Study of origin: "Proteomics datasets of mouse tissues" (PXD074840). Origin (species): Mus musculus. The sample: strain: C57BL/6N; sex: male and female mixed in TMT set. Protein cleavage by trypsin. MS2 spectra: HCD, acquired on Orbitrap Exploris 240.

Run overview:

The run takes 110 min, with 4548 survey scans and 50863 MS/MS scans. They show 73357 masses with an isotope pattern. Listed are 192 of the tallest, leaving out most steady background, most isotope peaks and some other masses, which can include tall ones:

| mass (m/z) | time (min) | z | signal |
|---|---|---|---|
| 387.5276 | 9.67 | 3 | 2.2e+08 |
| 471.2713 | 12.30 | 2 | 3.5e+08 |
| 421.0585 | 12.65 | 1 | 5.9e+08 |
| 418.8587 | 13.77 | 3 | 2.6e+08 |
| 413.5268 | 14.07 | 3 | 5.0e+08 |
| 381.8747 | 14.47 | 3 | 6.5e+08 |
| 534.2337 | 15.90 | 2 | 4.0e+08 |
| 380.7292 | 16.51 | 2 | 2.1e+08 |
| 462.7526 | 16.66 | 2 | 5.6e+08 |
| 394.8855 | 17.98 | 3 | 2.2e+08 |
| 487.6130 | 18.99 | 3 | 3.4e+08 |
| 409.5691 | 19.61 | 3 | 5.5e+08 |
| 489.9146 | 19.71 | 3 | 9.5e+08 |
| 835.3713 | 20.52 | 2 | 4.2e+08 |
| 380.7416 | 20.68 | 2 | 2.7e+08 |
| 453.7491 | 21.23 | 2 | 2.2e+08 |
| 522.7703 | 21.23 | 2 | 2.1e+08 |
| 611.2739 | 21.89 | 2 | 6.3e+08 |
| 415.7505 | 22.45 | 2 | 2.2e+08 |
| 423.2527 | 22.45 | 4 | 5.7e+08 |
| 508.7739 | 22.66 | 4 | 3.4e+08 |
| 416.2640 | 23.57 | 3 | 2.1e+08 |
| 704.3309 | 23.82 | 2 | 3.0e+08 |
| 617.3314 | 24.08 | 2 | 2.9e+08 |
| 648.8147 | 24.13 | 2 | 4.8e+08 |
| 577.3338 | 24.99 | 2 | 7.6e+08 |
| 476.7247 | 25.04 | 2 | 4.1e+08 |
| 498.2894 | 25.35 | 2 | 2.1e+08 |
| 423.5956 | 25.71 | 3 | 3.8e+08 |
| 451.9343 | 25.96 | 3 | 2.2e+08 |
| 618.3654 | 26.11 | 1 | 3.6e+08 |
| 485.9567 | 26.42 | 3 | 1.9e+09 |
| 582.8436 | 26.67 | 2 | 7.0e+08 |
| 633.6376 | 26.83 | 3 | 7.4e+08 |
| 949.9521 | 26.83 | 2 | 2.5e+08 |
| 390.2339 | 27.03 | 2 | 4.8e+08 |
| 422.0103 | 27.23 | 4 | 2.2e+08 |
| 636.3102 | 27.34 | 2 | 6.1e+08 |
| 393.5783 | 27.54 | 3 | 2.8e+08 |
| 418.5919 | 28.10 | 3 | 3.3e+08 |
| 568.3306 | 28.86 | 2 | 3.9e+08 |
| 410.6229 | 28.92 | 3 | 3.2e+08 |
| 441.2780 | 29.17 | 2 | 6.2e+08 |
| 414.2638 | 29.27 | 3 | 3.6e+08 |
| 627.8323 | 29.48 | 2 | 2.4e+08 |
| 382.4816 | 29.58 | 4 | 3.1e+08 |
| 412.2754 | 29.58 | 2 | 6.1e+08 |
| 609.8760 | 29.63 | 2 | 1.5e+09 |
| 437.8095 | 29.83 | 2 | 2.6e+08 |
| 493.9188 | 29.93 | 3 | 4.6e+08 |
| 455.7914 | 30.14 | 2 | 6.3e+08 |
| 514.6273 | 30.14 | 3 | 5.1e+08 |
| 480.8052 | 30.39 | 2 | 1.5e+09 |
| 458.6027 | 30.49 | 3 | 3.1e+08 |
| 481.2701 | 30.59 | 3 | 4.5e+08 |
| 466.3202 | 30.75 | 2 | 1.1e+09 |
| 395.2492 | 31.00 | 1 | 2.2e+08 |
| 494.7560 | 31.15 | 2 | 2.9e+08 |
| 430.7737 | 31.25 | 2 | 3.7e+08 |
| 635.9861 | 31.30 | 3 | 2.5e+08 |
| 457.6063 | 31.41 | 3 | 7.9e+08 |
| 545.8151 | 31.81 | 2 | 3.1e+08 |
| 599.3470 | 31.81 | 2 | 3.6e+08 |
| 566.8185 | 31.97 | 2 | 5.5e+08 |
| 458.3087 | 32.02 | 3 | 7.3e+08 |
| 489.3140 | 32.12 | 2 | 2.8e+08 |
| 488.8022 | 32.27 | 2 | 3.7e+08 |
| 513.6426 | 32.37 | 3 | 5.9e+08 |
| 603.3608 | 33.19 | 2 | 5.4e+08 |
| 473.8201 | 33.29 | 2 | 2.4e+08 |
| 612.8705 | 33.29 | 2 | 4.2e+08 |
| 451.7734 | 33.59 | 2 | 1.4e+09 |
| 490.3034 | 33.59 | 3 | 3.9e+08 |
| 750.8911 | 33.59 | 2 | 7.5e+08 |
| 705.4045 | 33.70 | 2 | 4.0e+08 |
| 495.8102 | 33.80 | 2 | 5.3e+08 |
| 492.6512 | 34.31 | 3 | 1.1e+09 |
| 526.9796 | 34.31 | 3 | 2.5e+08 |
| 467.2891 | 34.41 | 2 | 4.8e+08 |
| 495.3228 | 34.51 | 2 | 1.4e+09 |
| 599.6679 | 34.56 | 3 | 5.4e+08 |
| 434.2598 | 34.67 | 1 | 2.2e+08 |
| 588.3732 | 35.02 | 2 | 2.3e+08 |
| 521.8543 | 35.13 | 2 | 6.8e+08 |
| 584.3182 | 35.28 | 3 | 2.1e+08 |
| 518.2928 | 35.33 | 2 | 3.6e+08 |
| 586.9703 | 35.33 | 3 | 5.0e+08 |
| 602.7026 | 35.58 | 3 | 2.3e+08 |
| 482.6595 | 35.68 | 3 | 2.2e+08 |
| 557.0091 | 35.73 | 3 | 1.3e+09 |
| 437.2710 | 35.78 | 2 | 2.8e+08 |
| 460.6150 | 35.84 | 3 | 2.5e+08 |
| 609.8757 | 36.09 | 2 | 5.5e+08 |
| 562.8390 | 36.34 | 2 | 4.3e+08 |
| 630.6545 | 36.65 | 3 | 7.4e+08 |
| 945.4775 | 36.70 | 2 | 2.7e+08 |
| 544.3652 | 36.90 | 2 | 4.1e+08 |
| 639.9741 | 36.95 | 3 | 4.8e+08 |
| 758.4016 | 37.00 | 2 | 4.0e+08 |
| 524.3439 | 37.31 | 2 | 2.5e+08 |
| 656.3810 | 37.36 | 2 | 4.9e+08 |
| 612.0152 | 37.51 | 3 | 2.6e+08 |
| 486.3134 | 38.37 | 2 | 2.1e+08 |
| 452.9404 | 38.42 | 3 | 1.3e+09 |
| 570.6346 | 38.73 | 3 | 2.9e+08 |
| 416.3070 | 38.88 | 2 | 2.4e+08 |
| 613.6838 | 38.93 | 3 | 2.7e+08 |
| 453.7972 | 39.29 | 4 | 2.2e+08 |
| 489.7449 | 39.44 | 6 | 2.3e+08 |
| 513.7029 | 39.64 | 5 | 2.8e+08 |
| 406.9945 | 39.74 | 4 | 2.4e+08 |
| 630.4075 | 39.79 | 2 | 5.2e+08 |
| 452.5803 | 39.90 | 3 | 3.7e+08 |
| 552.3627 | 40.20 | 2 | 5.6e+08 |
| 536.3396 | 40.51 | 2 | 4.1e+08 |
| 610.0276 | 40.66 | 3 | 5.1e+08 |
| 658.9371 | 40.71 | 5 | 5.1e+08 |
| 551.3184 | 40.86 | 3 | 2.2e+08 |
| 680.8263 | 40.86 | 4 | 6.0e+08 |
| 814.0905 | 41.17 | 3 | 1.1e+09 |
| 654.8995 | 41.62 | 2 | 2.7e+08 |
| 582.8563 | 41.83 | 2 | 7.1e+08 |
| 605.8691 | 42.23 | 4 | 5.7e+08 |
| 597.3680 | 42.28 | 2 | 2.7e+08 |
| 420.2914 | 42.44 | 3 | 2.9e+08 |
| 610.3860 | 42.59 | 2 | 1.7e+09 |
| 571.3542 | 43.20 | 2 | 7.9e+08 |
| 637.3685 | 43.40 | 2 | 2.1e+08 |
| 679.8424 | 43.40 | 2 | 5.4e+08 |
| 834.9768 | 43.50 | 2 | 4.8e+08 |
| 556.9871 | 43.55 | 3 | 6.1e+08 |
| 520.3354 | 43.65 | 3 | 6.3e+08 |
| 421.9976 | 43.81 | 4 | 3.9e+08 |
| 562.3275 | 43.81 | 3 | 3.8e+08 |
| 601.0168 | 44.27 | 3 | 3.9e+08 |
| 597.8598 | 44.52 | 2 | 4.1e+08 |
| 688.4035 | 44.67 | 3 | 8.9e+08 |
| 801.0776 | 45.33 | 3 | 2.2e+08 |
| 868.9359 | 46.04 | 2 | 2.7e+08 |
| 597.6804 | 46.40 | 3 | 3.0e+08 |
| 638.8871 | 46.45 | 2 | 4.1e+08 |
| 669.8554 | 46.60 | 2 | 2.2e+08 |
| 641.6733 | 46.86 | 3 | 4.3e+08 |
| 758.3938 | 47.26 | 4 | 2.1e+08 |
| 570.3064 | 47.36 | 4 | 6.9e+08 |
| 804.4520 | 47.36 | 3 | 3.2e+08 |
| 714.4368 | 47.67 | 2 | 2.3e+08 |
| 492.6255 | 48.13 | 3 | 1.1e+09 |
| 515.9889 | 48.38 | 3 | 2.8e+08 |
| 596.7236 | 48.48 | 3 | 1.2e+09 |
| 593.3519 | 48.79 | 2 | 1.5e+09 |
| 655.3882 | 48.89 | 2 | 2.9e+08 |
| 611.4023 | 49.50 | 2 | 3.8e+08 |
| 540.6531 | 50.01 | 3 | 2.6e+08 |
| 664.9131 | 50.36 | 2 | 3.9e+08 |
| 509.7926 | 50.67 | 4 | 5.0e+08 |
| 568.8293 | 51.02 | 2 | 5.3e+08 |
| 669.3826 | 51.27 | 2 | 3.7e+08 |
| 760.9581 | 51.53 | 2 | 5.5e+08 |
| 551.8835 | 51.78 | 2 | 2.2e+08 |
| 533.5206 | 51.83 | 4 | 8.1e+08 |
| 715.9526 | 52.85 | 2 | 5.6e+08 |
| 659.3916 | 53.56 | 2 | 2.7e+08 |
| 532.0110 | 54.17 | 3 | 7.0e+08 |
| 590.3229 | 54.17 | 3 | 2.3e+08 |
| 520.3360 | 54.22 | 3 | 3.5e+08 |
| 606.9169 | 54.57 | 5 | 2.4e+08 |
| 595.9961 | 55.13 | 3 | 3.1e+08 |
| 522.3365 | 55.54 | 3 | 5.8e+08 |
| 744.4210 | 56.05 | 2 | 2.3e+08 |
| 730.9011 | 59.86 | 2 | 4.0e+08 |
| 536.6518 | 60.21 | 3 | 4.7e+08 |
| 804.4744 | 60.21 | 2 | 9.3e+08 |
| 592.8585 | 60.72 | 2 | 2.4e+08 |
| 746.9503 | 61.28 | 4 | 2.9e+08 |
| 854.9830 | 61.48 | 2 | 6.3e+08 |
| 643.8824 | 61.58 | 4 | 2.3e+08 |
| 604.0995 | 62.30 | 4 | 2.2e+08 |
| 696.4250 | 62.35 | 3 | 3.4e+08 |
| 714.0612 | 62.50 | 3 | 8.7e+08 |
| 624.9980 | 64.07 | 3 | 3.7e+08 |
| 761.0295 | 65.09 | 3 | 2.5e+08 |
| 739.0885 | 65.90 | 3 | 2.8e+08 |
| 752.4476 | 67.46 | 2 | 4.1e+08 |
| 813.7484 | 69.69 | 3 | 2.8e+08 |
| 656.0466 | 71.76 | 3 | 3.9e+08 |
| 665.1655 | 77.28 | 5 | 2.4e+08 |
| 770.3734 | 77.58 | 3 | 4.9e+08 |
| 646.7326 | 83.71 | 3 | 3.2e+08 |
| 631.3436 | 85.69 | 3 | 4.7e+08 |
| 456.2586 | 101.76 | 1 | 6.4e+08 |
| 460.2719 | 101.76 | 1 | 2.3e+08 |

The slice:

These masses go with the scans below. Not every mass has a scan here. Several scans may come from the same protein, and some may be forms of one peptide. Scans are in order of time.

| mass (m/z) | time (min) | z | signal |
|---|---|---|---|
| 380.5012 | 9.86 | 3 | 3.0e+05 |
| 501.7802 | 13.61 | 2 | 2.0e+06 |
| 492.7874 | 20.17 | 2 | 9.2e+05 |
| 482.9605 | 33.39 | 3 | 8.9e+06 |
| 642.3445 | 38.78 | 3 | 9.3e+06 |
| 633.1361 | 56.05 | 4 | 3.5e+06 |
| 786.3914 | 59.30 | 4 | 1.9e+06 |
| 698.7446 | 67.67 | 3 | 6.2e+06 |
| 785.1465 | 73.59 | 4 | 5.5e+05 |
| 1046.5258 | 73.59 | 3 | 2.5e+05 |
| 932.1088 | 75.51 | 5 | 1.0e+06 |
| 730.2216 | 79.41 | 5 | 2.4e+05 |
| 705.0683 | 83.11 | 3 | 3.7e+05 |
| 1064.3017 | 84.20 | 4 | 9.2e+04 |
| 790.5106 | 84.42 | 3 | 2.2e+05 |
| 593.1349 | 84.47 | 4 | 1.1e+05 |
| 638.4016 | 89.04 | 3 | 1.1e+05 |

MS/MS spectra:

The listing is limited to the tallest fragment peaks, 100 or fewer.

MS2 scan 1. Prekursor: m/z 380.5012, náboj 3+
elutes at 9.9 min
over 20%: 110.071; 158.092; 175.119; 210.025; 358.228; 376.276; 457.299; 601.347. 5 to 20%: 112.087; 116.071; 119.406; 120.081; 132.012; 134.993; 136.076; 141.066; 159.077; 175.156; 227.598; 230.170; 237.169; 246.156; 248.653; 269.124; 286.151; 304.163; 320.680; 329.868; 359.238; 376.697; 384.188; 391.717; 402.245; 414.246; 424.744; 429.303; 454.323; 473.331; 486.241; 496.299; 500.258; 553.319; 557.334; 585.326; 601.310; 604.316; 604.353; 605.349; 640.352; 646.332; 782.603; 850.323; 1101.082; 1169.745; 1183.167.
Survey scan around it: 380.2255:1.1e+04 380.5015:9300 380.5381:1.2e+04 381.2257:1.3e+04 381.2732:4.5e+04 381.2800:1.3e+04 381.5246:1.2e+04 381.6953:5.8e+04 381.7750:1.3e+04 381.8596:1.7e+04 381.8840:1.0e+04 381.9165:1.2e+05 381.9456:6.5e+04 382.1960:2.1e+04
Possible identities: no confident match

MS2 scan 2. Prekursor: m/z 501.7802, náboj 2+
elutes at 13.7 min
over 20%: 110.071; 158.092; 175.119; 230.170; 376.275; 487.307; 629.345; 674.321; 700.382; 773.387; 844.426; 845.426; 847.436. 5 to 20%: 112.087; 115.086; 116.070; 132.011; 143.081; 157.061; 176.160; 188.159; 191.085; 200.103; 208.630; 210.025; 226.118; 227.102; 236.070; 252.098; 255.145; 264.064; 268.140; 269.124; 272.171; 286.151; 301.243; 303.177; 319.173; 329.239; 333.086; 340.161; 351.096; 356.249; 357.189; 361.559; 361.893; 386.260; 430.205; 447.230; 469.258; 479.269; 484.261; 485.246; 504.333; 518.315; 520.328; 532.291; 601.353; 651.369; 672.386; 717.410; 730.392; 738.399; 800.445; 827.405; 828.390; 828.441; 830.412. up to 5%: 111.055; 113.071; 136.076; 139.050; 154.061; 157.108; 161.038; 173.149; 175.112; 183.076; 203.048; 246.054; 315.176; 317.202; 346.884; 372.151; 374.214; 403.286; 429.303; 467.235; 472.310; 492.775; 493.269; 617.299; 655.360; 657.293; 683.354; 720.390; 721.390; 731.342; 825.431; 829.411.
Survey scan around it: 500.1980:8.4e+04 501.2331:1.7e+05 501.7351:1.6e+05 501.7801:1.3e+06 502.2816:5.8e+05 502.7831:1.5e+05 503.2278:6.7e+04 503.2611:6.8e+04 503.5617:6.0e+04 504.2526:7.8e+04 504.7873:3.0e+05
Possible identities:
* [TMT6plex]-VGDQAQR - 0.98
From: Actin-related protein 3 (Actr3, Q99JY9)
Interpreted peaks: {"immonium R-NH3": 112.087, "y1-H2O": 157.108, "y1-NH3": 158.092, "y1": 175.119, "intact tag": 230.170, "y2-NH3": 286.151, "a1": 301.243, "y2": 303.177, "b1": 329.239, "y3-NH3": 357.189, "int. GDQA": 372.151, "y3": 374.214, "b2": 386.260, "y4-H2O": 484.261, "y4-NH3": 485.246, "p-H2O 2+": 492.775, "p-NH3 2+": 493.269, "a4": 601.353, "y5": 617.299, "b4": 629.345, "y6-NH3": 657.293, "a5": 672.386, "y6": 674.321, "b5-NH3": 683.354, "b5": 700.382, "a6": 800.445, "b6": 828.441}

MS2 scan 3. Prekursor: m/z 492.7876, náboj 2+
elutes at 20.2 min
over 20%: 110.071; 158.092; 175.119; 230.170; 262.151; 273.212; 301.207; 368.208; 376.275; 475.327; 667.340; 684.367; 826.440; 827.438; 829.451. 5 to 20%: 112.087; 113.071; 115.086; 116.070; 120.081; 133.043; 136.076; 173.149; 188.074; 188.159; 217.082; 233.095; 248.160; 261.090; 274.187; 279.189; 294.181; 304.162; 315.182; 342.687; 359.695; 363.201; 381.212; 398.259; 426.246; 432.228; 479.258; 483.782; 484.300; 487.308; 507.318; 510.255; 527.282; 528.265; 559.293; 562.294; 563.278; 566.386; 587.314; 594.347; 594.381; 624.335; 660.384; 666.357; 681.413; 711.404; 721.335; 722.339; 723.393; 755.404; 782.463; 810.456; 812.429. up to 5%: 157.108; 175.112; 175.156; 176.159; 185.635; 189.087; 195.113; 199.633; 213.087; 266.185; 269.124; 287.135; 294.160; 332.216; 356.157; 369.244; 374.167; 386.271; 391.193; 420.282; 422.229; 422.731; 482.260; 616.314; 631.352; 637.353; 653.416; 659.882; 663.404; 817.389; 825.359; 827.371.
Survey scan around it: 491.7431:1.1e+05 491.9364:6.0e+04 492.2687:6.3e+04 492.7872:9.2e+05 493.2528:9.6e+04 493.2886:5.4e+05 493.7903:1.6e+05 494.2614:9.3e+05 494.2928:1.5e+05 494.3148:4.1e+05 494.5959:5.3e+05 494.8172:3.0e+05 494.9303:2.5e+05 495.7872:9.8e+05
Possible identities:
* [TMT6plex]-APPVSER - 0.90
From: Syntaxin-binding protein 3 (Stxbp3, Q60770)
Interpreted peaks: {"immonium R-NH3": 112.087, "y1-H2O": 157.108, "y1-NH3": 158.092, "y1": 175.119, "intact tag": 230.170, "a1": 273.212, "y2-NH3": 287.135, "y5 2+": 294.160, "int. PPV": 294.181, "b1": 301.207, "y2": 304.162, "y6 2+": 342.687, "y3-NH3": 374.167, "int. PPVS": 381.212, "y3": 391.193, "b2": 398.259, "p-H2O 2+": 483.782, "int. PPVSE": 510.255, "a4": 566.386, "y5": 587.314, "b4": 594.381, "a5": 653.416, "b5-H2O": 663.404, "y6-H2O": 666.357, "y6-NH3": 667.340, "b5": 681.413, "y6": 684.367, "a6": 782.463, "b6": 810.456}

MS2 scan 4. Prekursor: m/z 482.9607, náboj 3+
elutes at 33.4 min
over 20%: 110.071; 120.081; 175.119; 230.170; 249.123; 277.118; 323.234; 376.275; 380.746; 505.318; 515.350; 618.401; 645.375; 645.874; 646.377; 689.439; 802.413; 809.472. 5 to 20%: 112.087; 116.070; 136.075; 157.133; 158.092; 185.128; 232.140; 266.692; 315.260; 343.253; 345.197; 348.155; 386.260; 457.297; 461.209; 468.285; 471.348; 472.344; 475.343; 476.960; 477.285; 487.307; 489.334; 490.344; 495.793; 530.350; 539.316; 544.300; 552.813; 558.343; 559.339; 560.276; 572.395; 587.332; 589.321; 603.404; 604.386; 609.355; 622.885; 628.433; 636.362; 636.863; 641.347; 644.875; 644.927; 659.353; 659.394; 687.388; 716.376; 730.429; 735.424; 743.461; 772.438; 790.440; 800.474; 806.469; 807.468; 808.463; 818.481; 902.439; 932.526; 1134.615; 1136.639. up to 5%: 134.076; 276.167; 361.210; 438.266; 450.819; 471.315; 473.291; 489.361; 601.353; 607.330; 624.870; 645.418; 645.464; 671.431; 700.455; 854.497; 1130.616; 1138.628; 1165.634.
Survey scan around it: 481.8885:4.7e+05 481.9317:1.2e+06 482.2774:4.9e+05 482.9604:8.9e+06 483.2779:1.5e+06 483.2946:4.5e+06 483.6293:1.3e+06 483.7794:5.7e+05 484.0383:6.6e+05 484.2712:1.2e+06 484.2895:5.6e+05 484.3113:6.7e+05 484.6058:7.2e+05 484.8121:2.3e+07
Possible identities:
* [TMT6plex]-LNTEDIK[TMT6plex]R - 0.99
From: ATP-citrate synthase (Acly, Q91V92)
Interpreted peaks: {"immonium R-NH3": 112.087, "y1-NH3": 158.092, "y1": 175.119, "intact tag": 230.170, "y2 2+": 266.692, "a1": 315.260, "y3 2+": 323.234, "b1": 343.253, "y4 2+": 380.746, "b2": 457.297, "p-H2O 3+": 476.960, "p-NH3 3+": 477.285, "y6 2+": 495.793, "y2-NH3": 515.350, "a3": 530.350, "y7-NH3 2+": 544.300, "y7 2+": 552.813, "b3": 558.343, "y3-NH3": 628.433, "y3": 645.464, "a4": 659.394, "b4": 687.388, "y4-NH3": 743.461, "b5": 802.413}

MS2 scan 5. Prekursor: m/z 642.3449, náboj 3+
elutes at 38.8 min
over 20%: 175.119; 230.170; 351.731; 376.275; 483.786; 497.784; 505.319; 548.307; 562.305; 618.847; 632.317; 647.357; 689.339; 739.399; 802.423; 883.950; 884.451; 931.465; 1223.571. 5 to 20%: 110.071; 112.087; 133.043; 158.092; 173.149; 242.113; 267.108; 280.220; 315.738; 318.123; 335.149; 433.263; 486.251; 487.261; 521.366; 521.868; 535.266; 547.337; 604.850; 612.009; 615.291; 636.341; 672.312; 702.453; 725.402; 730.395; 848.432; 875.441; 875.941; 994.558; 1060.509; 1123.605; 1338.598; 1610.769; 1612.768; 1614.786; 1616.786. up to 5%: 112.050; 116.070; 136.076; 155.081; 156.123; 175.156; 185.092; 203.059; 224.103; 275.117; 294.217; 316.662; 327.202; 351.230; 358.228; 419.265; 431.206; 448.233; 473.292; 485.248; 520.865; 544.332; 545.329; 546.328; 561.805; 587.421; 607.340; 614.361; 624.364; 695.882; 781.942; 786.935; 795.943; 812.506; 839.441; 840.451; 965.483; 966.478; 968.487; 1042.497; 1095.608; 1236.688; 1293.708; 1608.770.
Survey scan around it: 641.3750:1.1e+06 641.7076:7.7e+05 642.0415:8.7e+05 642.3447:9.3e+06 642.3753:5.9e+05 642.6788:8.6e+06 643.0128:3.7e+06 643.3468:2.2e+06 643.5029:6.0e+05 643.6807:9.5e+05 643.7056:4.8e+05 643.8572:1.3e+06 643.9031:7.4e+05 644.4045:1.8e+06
Possible identities:
* [TMT6plex]-K[TMT6plex]DYEEIGPSIC[Carbamidomethyl]R - 0.99
From: Actin-related protein 3 (Actr3, Q99JY9)
Interpreted peaks: {"immonium R-NH3": 112.087, "immonium C(cam)": 133.043, "immonium Y": 136.076, "int. GP": 155.081, "y1-NH3": 158.092, "y1": 175.119, "int. PS": 185.092, "int. GPS-H2O": 224.103, "intact tag": 230.170, "int. GPS": 242.113, "b1 2+": 294.217, "y5 2+": 316.662, "y2-NH3": 318.123, "y2": 335.149, "b2 2+": 351.731, "y3-NH3": 431.206, "b3 2+": 433.263, "y3": 448.233, "b4 2+": 497.784, "y4": 535.266, "b5 2+": 562.305, "b1": 587.421, "y5-NH3": 615.291, "b6 2+": 618.847, "y5": 632.317, "p-H2O 3+": 636.341, "b7 2+": 647.357, "y6-NH3": 672.312, "y6": 689.339, "b8 2+": 695.882, "b2": 702.453, "b9-H2O 2+": 730.395, "b9 2+": 739.399, "b10-H2O 2+": 786.935, "b10 2+": 795.943, "y7": 802.423, "y8": 931.465, "b4": 994.558, "y9-H2O": 1042.497, "y9": 1060.509, "a5": 1095.608, "b5": 1123.605, "y10": 1223.571, "b6": 1236.688, "b7": 1293.708, "y11": 1338.598}

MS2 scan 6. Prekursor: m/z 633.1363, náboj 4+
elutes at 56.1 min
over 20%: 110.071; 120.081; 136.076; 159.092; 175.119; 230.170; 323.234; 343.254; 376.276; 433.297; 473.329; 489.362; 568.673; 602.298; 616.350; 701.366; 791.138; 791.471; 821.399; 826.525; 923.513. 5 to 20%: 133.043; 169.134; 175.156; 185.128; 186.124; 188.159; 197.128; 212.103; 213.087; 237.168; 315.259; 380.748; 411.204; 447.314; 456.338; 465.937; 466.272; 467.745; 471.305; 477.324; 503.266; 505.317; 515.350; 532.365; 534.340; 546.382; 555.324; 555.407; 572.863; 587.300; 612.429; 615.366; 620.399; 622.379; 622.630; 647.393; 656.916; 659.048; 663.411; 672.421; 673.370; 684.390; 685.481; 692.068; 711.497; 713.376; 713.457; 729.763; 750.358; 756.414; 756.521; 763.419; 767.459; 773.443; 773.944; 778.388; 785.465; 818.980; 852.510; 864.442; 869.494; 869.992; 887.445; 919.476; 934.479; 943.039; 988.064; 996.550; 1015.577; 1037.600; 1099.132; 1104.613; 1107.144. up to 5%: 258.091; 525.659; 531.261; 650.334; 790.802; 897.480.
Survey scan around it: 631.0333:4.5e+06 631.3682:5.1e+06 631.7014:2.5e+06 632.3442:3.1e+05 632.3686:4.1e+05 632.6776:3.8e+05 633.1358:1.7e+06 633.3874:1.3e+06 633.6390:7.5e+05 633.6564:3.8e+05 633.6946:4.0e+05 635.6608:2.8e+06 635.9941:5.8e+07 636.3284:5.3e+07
Against scan 4, this peptide measures about 1082.66 Da heavier. Shared peaks include scan 4's b1, y1, y3 2+ and y4 2+.
Possible identities:
* [TMT6plex]-LLVGVDEK[TMT6plex]LNTEDIK[TMT6plex]R - 0.99
From: ATP-citrate synthase (Acly, Q91V92)
Interpreted peaks: {"y1": 175.119, "intact tag": 230.170, "a1": 315.259, "y3 2+": 323.234, "b1": 343.254, "y4 2+": 380.748, "b2": 456.338, "y2-NH3": 515.350, "y9 3+": 525.659, "b3": 555.407, "y10 3+": 568.673, "b4": 612.429, "b8 2+": 656.916, "y13 3+": 659.048, "y14 3+": 692.068, "b5": 711.497, "b9 2+": 713.457, "y15 3+": 729.763, "b6": 826.525, "y10 2+": 852.510, "b13 2+": 943.039, "y13 2+": 988.064, "y14 2+": 1037.600, "y7": 1104.613}

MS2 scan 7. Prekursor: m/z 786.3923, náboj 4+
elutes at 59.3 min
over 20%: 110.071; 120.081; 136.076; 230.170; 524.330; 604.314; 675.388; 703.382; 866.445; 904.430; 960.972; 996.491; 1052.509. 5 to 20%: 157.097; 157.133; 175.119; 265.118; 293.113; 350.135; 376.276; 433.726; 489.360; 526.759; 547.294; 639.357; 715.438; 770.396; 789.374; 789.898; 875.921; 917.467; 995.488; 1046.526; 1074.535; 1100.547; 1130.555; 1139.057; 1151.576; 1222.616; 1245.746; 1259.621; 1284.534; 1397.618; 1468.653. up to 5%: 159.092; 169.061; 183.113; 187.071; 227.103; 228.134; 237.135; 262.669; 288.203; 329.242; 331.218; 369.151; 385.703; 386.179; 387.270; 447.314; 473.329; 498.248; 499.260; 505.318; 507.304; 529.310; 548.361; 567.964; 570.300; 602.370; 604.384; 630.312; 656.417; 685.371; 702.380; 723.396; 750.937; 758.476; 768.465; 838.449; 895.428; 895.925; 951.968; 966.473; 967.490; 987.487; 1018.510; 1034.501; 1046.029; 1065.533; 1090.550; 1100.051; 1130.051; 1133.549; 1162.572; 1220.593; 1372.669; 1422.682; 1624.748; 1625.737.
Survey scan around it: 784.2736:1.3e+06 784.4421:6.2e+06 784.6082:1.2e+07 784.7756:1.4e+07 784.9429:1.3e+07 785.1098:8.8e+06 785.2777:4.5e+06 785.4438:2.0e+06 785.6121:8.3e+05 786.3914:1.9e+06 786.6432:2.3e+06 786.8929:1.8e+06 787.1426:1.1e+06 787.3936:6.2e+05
Possible identities:
* [TMT6plex]-TTDGVYEGVAIGGDRYPGSTFMDHVLR - 0.99
From: ATP-citrate synthase (Acly, Q91V92)
Interpreted peaks: {"immonium H": 110.071, "immonium F": 120.081, "immonium Y": 136.076, "int. GV": 157.097, "int. EG-H2O": 169.061, "y1": 175.119, "int. EG": 187.071, "int. GVA": 228.134, "intact tag": 230.170, "int. HV": 237.135, "y4 2+": 262.669, "int. YE-CO": 265.118, "y2": 288.203, "int. YE": 293.113, "b1": 331.218, "int. YEG": 350.135, "y6 2+": 385.703, "int. GGDR": 386.179, "y3": 387.270, "y4-NH3": 507.304, "y4": 524.330, "b3": 547.294, "b4": 604.314, "y11 2+": 630.312, "y5": 639.357, "a5": 675.388, "b5-H2O": 685.371, "b5": 703.382, "y6": 770.396, "y13 2+": 789.898, "a6": 838.449, "b6": 866.445, "y15 2+": 875.921, "y16-H2O 2+": 895.428, "y16-NH3 2+": 895.925, "y16 2+": 904.430, "y7": 917.467, "y17-H2O 2+": 951.968, "y17 2+": 960.972, "a7": 967.490, "y18-H2O 2+": 987.487, "b7": 995.488, "y18 2+": 996.491, "y8": 1018.510, "b8-H2O": 1034.501, "y19 2+": 1046.029, "y19 2+ iso1": 1046.526, "b8": 1052.509, "y20-H2O 2+": 1065.533, "y20 2+": 1074.535, "y21-H2O 2+": 1130.051, "y21-H2O 2+ iso1": 1130.555, "y21 2+": 1139.057, "b9": 1151.576, "y10": 1162.572, "y22 2+": 1220.593, "b10": 1222.616, "y11": 1259.621, "y12": 1422.682}

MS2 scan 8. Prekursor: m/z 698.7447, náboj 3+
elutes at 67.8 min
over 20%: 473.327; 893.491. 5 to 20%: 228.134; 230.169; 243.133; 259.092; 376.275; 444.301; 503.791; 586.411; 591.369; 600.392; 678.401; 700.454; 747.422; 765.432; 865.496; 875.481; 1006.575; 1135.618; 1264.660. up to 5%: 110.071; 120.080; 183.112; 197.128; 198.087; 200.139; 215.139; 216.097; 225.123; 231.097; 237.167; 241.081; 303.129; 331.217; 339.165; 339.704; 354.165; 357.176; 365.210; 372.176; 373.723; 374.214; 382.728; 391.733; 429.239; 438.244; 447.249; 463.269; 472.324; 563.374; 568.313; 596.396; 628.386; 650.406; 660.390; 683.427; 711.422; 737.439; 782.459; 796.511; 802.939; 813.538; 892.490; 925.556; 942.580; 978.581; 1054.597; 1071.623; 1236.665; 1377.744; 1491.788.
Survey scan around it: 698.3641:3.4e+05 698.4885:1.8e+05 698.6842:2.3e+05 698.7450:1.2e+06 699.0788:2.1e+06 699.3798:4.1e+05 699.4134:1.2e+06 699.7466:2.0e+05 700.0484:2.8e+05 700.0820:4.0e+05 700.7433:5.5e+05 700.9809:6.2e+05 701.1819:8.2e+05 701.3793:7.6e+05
Possible identities: no confident match

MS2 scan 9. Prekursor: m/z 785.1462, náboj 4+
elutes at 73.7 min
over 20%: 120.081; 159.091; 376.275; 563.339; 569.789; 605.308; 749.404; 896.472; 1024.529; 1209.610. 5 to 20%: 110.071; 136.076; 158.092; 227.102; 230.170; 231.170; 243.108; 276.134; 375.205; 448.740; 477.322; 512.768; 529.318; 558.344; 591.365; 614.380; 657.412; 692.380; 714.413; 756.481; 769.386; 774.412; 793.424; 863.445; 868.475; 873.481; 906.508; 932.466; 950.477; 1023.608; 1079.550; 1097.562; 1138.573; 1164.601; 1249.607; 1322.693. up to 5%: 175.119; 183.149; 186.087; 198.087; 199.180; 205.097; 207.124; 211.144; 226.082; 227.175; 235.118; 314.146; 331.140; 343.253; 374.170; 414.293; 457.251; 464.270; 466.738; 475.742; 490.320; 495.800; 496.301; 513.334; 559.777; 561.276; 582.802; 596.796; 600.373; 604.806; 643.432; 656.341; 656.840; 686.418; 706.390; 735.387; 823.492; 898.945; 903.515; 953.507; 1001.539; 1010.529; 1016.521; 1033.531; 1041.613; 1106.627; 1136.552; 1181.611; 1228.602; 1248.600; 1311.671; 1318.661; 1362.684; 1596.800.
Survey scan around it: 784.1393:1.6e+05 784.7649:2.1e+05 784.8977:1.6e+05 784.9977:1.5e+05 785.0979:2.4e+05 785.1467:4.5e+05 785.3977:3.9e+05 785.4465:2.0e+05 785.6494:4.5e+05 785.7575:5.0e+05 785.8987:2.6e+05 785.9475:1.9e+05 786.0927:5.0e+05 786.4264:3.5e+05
Possible identities:
* [TMT6plex]-YAVWFGGSMLASTPEFYQVC[Carbamidomethyl]HTK[TMT6plex] - 0.99
From: Actin-related protein 3 (Actr3, Q99JY9)
Interpreted peaks: {"immonium H": 110.071, "immonium F": 120.081, "immonium Y": 136.076, "immonium W": 159.091, "intact tag": 230.170, "int. PEF": 374.170, "y1": 376.275, "b2": 464.270, "y2": 477.322, "b3": 563.339, "y7 2+": 582.802, "y3": 614.380, "y8 2+": 656.341, "y8 2+ iso1": 656.840, "y10 2+": 769.386, "y4": 774.412, "y5": 873.481, "y13 2+": 898.945, "b6": 953.507, "y6": 1001.539, "b7": 1010.529, "b8-H2O": 1079.550, "b8": 1097.562, "y7": 1164.601, "b9": 1228.602, "y8": 1311.671}

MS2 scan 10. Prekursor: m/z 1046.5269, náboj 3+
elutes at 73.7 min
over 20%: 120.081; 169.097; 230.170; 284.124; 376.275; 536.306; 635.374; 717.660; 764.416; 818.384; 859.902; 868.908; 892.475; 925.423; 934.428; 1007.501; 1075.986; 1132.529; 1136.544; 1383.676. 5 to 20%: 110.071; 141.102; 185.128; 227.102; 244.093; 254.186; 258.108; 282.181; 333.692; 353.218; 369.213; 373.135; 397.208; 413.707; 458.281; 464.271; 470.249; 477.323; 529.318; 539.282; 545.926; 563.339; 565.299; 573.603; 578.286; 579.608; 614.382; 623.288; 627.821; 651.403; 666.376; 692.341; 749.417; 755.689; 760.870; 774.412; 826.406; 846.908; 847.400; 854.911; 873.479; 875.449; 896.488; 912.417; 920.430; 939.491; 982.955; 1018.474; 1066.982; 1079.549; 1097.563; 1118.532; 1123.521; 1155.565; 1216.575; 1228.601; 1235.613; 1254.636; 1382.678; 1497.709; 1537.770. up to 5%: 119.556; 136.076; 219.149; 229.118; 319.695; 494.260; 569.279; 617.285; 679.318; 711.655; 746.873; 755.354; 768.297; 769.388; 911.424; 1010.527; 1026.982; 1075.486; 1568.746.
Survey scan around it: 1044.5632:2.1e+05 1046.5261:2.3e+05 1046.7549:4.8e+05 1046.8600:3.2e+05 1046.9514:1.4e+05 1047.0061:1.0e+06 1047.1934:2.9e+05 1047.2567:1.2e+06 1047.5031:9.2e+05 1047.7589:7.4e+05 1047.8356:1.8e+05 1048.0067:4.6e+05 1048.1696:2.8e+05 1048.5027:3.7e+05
The same neutral mass as scan 9, in a different charge state and at about the same time. Shared peaks include that scan's b8, b9, y1, y2, y3, y4, y5 and y10 2+.
Possible identities:
* [TMT6plex]-YAVWFGGSMLASTPEFYQVC[Carbamidomethyl]HTK[TMT6plex] - 0.90
From: Actin-related protein 3 (Actr3, Q99JY9)
Interpreted peaks: {"immonium H": 110.071, "immonium F": 120.081, "immonium Y": 136.076, "intact tag": 230.170, "y1": 376.275, "b2": 464.271, "y2": 477.323, "b3": 563.339, "y3": 614.382, "b4": 749.417, "y10-NH3 2+": 760.870, "y10 2+": 769.388, "y4": 774.412, "y12-NH3 2+": 854.911, "y5": 873.479, "b5": 896.488, "b7": 1010.527, "b8-H2O": 1079.549, "b8": 1097.563, "b9": 1228.601, "y10": 1537.770}

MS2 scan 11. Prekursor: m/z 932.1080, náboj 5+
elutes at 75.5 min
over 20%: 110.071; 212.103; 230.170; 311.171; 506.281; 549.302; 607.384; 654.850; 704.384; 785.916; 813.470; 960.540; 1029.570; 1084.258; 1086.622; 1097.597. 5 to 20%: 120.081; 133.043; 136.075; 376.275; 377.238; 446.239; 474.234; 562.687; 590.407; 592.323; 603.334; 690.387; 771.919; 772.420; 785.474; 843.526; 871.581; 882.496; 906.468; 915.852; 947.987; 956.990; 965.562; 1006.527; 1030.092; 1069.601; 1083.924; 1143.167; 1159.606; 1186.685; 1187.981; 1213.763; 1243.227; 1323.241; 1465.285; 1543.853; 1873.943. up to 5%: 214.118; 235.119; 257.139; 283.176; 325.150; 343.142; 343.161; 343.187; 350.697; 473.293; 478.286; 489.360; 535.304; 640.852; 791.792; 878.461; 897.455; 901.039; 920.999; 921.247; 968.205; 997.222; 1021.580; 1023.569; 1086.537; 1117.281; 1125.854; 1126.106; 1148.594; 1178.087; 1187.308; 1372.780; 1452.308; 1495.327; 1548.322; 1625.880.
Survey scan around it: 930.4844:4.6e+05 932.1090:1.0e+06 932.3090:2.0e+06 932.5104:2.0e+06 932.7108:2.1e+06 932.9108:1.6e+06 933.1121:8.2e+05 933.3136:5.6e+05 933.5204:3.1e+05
Possible identities:
* [TMT6plex]-FEPPLFHPNVYPSGTVC[Carbamidomethyl]LSILEEDK[TMT6plex]DWRPAITIK[TMT6plex] - 0.99
From: SUMO-conjugating enzyme UBC9 (Ube2i, P63280)
Interpreted peaks: {"immonium H": 110.071, "immonium F": 120.081, "immonium C(cam)": 133.043, "immonium Y": 136.075, "int. PN": 212.103, "int. NV": 214.118, "intact tag": 230.170, "int. HP": 235.119, "int. PNV": 311.171, "int. PSGT": 343.161, "int. WR": 343.187, "y1": 376.275, "b1": 377.238, "int. DK[TMT6plex]": 473.293, "int. PNVY": 474.234, "a2": 478.286, "y2": 489.360, "b2": 506.281, "b7 2+": 549.302, "y10 3+": 562.687, "y3": 590.407, "int. PPLFH": 592.323, "b3": 603.334, "y8 2+": 607.384, "b9 2+": 654.850, "b10 2+": 704.384, "a5": 785.474, "b11 2+": 785.916, "b5": 813.470, "y10 2+": 843.526, "y6": 871.581, "y18 3+": 882.496, "b14-H2O 2+": 897.455, "y11 2+": 901.039, "b14 2+": 906.468, "b15-H2O 2+": 947.987, "b15 2+": 956.990, "b6": 960.540, "y12 2+": 965.562, "y21 3+": 968.205, "y22 3+": 997.222, "b16 2+": 1006.527, "y23 3+": 1029.570, "y13 2+": 1030.092, "a7": 1069.601, "y24 3+": 1083.924, "y24 3+ iso1": 1084.258, "b17 2+": 1086.537, "y14 2+": 1086.622, "b7": 1097.597, "y15 2+": 1143.167, "b26 3+": 1148.594, "b19-NH3 2+": 1178.087, "y16 2+": 1186.685, "y27 3+": 1187.308, "y8": 1213.763, "y17 2+": 1243.227, "y18 2+": 1323.241, "y19 2+": 1372.780, "y22 2+": 1495.327, "y23 2+": 1543.853}

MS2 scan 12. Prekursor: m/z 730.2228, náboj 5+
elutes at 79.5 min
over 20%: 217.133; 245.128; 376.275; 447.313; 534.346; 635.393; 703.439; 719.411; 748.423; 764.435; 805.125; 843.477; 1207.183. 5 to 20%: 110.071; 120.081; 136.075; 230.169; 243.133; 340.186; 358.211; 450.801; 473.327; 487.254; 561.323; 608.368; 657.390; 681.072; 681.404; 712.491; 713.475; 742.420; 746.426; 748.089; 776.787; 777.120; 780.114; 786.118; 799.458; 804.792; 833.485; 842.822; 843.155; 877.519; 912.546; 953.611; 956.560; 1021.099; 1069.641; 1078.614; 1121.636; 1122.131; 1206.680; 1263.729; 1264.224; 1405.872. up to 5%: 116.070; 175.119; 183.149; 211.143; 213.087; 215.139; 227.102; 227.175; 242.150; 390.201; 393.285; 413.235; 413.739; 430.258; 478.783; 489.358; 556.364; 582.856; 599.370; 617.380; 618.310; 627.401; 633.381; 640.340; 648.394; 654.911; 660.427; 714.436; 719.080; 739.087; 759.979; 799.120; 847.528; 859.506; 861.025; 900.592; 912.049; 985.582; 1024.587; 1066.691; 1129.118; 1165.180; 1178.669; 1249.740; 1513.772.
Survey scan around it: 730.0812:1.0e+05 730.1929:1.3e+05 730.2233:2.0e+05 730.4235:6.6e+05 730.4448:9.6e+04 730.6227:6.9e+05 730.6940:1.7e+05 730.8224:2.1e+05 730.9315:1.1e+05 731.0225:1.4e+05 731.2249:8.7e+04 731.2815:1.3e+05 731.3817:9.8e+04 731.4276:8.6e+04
Possible identities:
* [TMT6plex]-K[TMT6plex]VVDYTTAK[TMT6plex]EFADSLGIPFLETSAK[TMT6plex] - 0.99
From: Ras-related protein Rab-1A (Rab1a, P62821)
Interpreted peaks: {"immonium F": 120.081, "immonium Y": 136.075, "int. IP-CO": 183.149, "int. IP": 211.143, "int. LE-CO": 215.139, "int. PF-CO": 217.133, "intact tag": 230.169, "int. LE": 243.133, "int. PF": 245.128, "int. IPF": 358.211, "y1": 376.275, "int. FLE": 390.201, "b3 2+": 393.285, "y6-H2O 2+": 430.258, "y2": 447.313, "b4 2+": 450.801, "int. PFLE": 487.254, "y3": 534.346, "y8 2+": 561.323, "b6 2+": 582.856, "b10 3+": 608.368, "y4-H2O": 617.380, "b7 2+": 633.381, "y4": 635.393, "b11 3+": 657.390, "b12 3+": 681.072, "b12 3+ iso1": 681.404, "b13 3+": 719.411, "b14 3+": 748.423, "y5": 764.435, "b15 3+": 786.118, "b16 3+": 805.125, "b17 3+": 842.822, "b17 3+ iso1": 843.155, "b9 2+": 847.528, "y6-H2O": 859.506, "y6": 877.519, "b4": 900.592, "b10 2+": 912.049, "b10 2+ iso1": 912.546, "b11 2+": 985.582, "b12 2+": 1021.099, "y7": 1024.587, "b13 2+": 1078.614, "y8": 1121.636, "b14 2+": 1122.131, "b15 2+": 1178.669, "b16 2+": 1207.183, "b17 2+": 1263.729, "b17 2+ iso1": 1264.224}

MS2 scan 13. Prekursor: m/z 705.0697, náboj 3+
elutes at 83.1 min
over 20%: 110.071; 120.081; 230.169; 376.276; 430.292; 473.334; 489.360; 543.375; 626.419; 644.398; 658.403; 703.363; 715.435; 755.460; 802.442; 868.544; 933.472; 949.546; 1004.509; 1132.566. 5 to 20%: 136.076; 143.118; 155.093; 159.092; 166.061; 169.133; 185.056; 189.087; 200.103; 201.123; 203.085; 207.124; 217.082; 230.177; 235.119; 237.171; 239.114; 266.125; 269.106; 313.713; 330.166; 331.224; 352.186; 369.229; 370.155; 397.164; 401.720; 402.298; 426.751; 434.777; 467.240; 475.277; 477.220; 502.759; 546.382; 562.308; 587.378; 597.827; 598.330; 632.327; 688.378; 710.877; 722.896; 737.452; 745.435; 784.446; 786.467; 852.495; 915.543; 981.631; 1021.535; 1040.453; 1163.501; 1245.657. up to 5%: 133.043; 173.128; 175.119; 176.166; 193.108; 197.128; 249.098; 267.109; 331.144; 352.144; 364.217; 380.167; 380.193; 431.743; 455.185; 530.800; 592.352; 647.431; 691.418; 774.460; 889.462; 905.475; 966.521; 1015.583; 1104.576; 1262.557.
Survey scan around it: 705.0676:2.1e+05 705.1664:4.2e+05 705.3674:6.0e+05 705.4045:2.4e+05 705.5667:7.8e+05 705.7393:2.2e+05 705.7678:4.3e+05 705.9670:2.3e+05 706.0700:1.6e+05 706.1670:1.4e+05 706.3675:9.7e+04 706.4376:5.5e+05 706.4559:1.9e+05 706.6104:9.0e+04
Possible identities:
* [TMT6plex]-LC[Carbamidomethyl]EAVMAQILEHLK[TMT6plex] - 0.99
From: VPS35 endosomal protein-sorting factor-like (Vps35l, Q8BWQ6)
Interpreted peaks: {"immonium H": 110.071, "immonium C(cam)": 133.043, "int. AQ": 200.103, "int. MA": 203.085, "intact tag": 230.169, "int. EH-CO": 239.114, "int. EH-H2O": 249.098, "int. EH": 267.109, "y3 2+": 313.713, "int. MAQ": 331.144, "y4-H2O 2+": 369.229, "y1": 376.276, "int. LEH": 380.193, "y5 2+": 434.777, "y2": 489.360, "y3": 626.419, "b3": 632.327, "b4": 703.363, "y4-H2O": 737.452, "y4": 755.460, "y5": 868.544, "a6": 905.475, "b6": 933.472, "y6": 981.631, "b7": 1004.509, "a8": 1104.576, "b8": 1132.566, "b9": 1245.657}

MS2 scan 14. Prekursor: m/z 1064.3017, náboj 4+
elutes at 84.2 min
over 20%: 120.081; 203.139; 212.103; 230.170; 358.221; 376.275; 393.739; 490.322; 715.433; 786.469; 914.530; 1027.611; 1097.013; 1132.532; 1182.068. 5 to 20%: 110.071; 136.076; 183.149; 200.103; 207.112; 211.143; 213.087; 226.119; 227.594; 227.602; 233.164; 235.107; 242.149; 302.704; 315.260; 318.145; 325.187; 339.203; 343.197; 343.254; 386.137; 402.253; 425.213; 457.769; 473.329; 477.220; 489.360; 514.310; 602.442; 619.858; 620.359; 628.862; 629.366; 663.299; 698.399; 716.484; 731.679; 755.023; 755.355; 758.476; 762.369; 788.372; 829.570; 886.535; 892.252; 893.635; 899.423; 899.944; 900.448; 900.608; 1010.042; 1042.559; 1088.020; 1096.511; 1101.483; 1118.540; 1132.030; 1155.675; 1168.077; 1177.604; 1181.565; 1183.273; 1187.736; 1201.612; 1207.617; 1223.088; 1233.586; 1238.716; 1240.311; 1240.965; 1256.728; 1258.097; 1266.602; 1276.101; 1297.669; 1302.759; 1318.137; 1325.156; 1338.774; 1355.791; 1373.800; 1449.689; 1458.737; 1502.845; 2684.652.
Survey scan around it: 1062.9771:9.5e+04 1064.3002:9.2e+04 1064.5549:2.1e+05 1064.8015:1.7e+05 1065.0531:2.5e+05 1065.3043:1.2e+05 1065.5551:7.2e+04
Possible identities:
* [TMT6plex]-LFPQAQIQTVPNAGHWVHSDK[TMT6plex]PQDFMDAVTSFLA - 0.90
From: sn-1-specific diacylglycerol lipase ABHD11 (Abhd11, Q8K4F5)
Interpreted peaks: {"immonium H": 110.071, "immonium F": 120.081, "y2": 203.139, "intact tag": 230.170, "a1": 315.260, "int. IQT-H2O": 325.187, "int. IQT": 343.197, "b1": 343.254, "int. PQAQ": 425.213, "int. PNAGH": 477.220, "b2": 490.322, "int. PNAGHW": 663.299, "int. DK[TMT6plex]PQ": 698.399, "b4": 715.433, "a5": 758.476, "b5": 786.469, "a6": 886.535, "b6": 914.530, "b7": 1027.611, "b8": 1155.675, "b9-H2O": 1238.716, "b9": 1256.728, "b10-NH3": 1338.774, "b10": 1355.791}

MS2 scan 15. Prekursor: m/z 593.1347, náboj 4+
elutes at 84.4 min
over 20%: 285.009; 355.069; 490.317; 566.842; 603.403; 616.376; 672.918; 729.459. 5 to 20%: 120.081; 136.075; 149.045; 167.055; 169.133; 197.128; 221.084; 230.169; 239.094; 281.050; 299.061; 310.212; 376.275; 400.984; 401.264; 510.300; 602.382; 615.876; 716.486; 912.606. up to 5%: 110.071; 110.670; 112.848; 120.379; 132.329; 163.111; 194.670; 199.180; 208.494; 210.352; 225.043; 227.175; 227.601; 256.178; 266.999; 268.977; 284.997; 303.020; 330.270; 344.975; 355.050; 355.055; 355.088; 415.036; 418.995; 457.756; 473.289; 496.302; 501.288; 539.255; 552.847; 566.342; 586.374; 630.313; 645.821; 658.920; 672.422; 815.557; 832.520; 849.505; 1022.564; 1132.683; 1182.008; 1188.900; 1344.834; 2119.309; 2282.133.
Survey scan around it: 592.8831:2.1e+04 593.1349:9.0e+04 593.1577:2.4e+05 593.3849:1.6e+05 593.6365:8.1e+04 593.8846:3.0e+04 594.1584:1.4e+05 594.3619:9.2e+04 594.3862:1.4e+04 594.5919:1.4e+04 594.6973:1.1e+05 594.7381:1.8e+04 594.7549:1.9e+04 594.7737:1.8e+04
Possible identities:
* [TMT6plex]-VK[TMT6plex]DSMLVLLPVLLNK[TMT6plex] - 0.99
From: Syntaxin-binding protein 3 (Stxbp3, Q60770)
Interpreted peaks: {"int. PV-CO": 169.133, "int. PV": 197.128, "int. LL-CO": 199.180, "int. LL": 227.175, "intact tag": 230.169, "int. LPV": 310.212, "y1": 376.275, "b3 2+": 401.264, "y2-NH3": 473.289, "y2": 490.317, "b5 2+": 510.300, "b6 2+": 566.842, "y3-NH3": 586.374, "y3": 603.403, "b7 2+": 616.376, "b8 2+": 672.918, "y4": 716.486, "b9 2+": 729.459, "y5": 815.557, "y6": 912.606, "b6": 1132.683, "b8": 1344.834}

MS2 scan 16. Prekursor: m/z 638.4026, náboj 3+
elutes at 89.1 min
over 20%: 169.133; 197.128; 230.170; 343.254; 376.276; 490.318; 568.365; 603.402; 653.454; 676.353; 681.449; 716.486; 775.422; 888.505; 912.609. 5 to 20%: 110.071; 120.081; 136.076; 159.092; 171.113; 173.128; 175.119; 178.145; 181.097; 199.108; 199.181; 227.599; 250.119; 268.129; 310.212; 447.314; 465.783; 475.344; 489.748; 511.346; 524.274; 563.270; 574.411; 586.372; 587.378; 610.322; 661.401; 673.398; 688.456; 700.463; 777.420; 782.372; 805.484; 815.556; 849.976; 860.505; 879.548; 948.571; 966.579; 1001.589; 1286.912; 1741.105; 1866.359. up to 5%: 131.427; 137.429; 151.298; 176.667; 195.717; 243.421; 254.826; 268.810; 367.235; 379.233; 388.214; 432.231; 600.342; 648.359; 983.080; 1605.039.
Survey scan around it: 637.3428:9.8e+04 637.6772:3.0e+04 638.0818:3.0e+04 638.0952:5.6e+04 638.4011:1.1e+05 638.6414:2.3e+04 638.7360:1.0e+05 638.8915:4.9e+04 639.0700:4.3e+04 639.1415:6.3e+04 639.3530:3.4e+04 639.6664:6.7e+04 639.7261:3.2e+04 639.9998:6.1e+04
Compared with scan 15, the neutral mass is about 456.32 Da lighter. The peaks in common include scan 15's y1, y2, y3, y4, y5 and y6. Moved by the same mass: that scan's b6 to 676.353 (b4 here), b8 to 888.505 (b6 here).
Possible identities:
* [TMT6plex]-DSMLVLLPVLLNK[TMT6plex] - 0.99
From: Syntaxin-binding protein 3 (Stxbp3, Q60770)
Interpreted peaks: {"intact tag": 230.170, "int. LPV": 310.212, "y1": 376.276, "b2": 432.231, "y2": 490.318, "b3": 563.270, "y3-NH3": 586.372, "y3": 603.402, "a4": 648.359, "b4": 676.353, "y4": 716.486, "b5": 775.422, "y5": 815.556, "a6": 860.505, "b6": 888.505, "y6": 912.609, "b7": 1001.589}

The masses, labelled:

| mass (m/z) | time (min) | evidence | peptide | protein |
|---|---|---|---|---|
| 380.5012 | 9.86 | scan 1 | unassigned | - |
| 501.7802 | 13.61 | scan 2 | [TMT6plex]-VGDQAQR | Actr3 |
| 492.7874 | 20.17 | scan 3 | [TMT6plex]-APPVSER | Stxbp3 |
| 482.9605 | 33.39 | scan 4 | [TMT6plex]-LNTEDIK[TMT6plex]R | Acly |
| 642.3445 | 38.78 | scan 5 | [TMT6plex]-K[TMT6plex]DYEEIGPSIC[Carbamidomethyl]R | Actr3 |
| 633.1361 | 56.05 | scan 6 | [TMT6plex]-LLVGVDEK[TMT6plex]LNTEDIK[TMT6plex]R | Acly |
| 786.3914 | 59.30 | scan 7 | [TMT6plex]-TTDGVYEGVAIGGDRYPGSTFMDHVLR | Acly |
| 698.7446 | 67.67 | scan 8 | unassigned | - |
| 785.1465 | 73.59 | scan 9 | [TMT6plex]-YAVWFGGSMLASTPEFYQVC[Carbamidomethyl]HTK[TMT6plex] | Actr3 |
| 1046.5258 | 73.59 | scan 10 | [TMT6plex]-YAVWFGGSMLASTPEFYQVC[Carbamidomethyl]HTK[TMT6plex] | Actr3 |
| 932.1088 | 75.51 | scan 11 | [TMT6plex]-FEPPLFHPNVYPSGTVC[Carbamidomethyl]LSILEEDK[TMT6plex]DWRPAITIK[TMT6plex] | Ube2i |
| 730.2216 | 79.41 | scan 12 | [TMT6plex]-K[TMT6plex]VVDYTTAK[TMT6plex]EFADSLGIPFLETSAK[TMT6plex] | Rab1a |
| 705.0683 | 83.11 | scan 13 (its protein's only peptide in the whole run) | [TMT6plex]-LC[Carbamidomethyl]EAVMAQILEHLK[TMT6plex] | Vps35l (rests on one peptide) |
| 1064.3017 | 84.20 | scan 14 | [TMT6plex]-LFPQAQIQTVPNAGHWVHSDK[TMT6plex]PQDFMDAVTSFLA | Abhd11 |
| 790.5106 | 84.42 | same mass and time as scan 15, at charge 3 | [TMT6plex]-VK[TMT6plex]DSMLVLLPVLLNK[TMT6plex] | Stxbp3 |
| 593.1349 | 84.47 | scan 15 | [TMT6plex]-VK[TMT6plex]DSMLVLLPVLLNK[TMT6plex] | Stxbp3 |
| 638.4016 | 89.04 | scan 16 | [TMT6plex]-DSMLVLLPVLLNK[TMT6plex] | Stxbp3 |

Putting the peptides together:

- Scans 2, 5, 9 and 10: 3 peptides of Actin-related protein 3 (Actr3, Q99JY9). These scans cover residues 43-49 and 375-409 of its 418 residues.
- Scans 3, 15 and 16: 3 peptides of Syntaxin-binding protein 3 (Stxbp3, Q60770). These scans cover residues 2-8 and 383-397 of its 592 residues.
- Scans 4, 6 and 7: 3 peptides of ATP-citrate synthase (Acly, Q91V92). These scans cover residues 152-167 and 667-693 of its 1091 residues.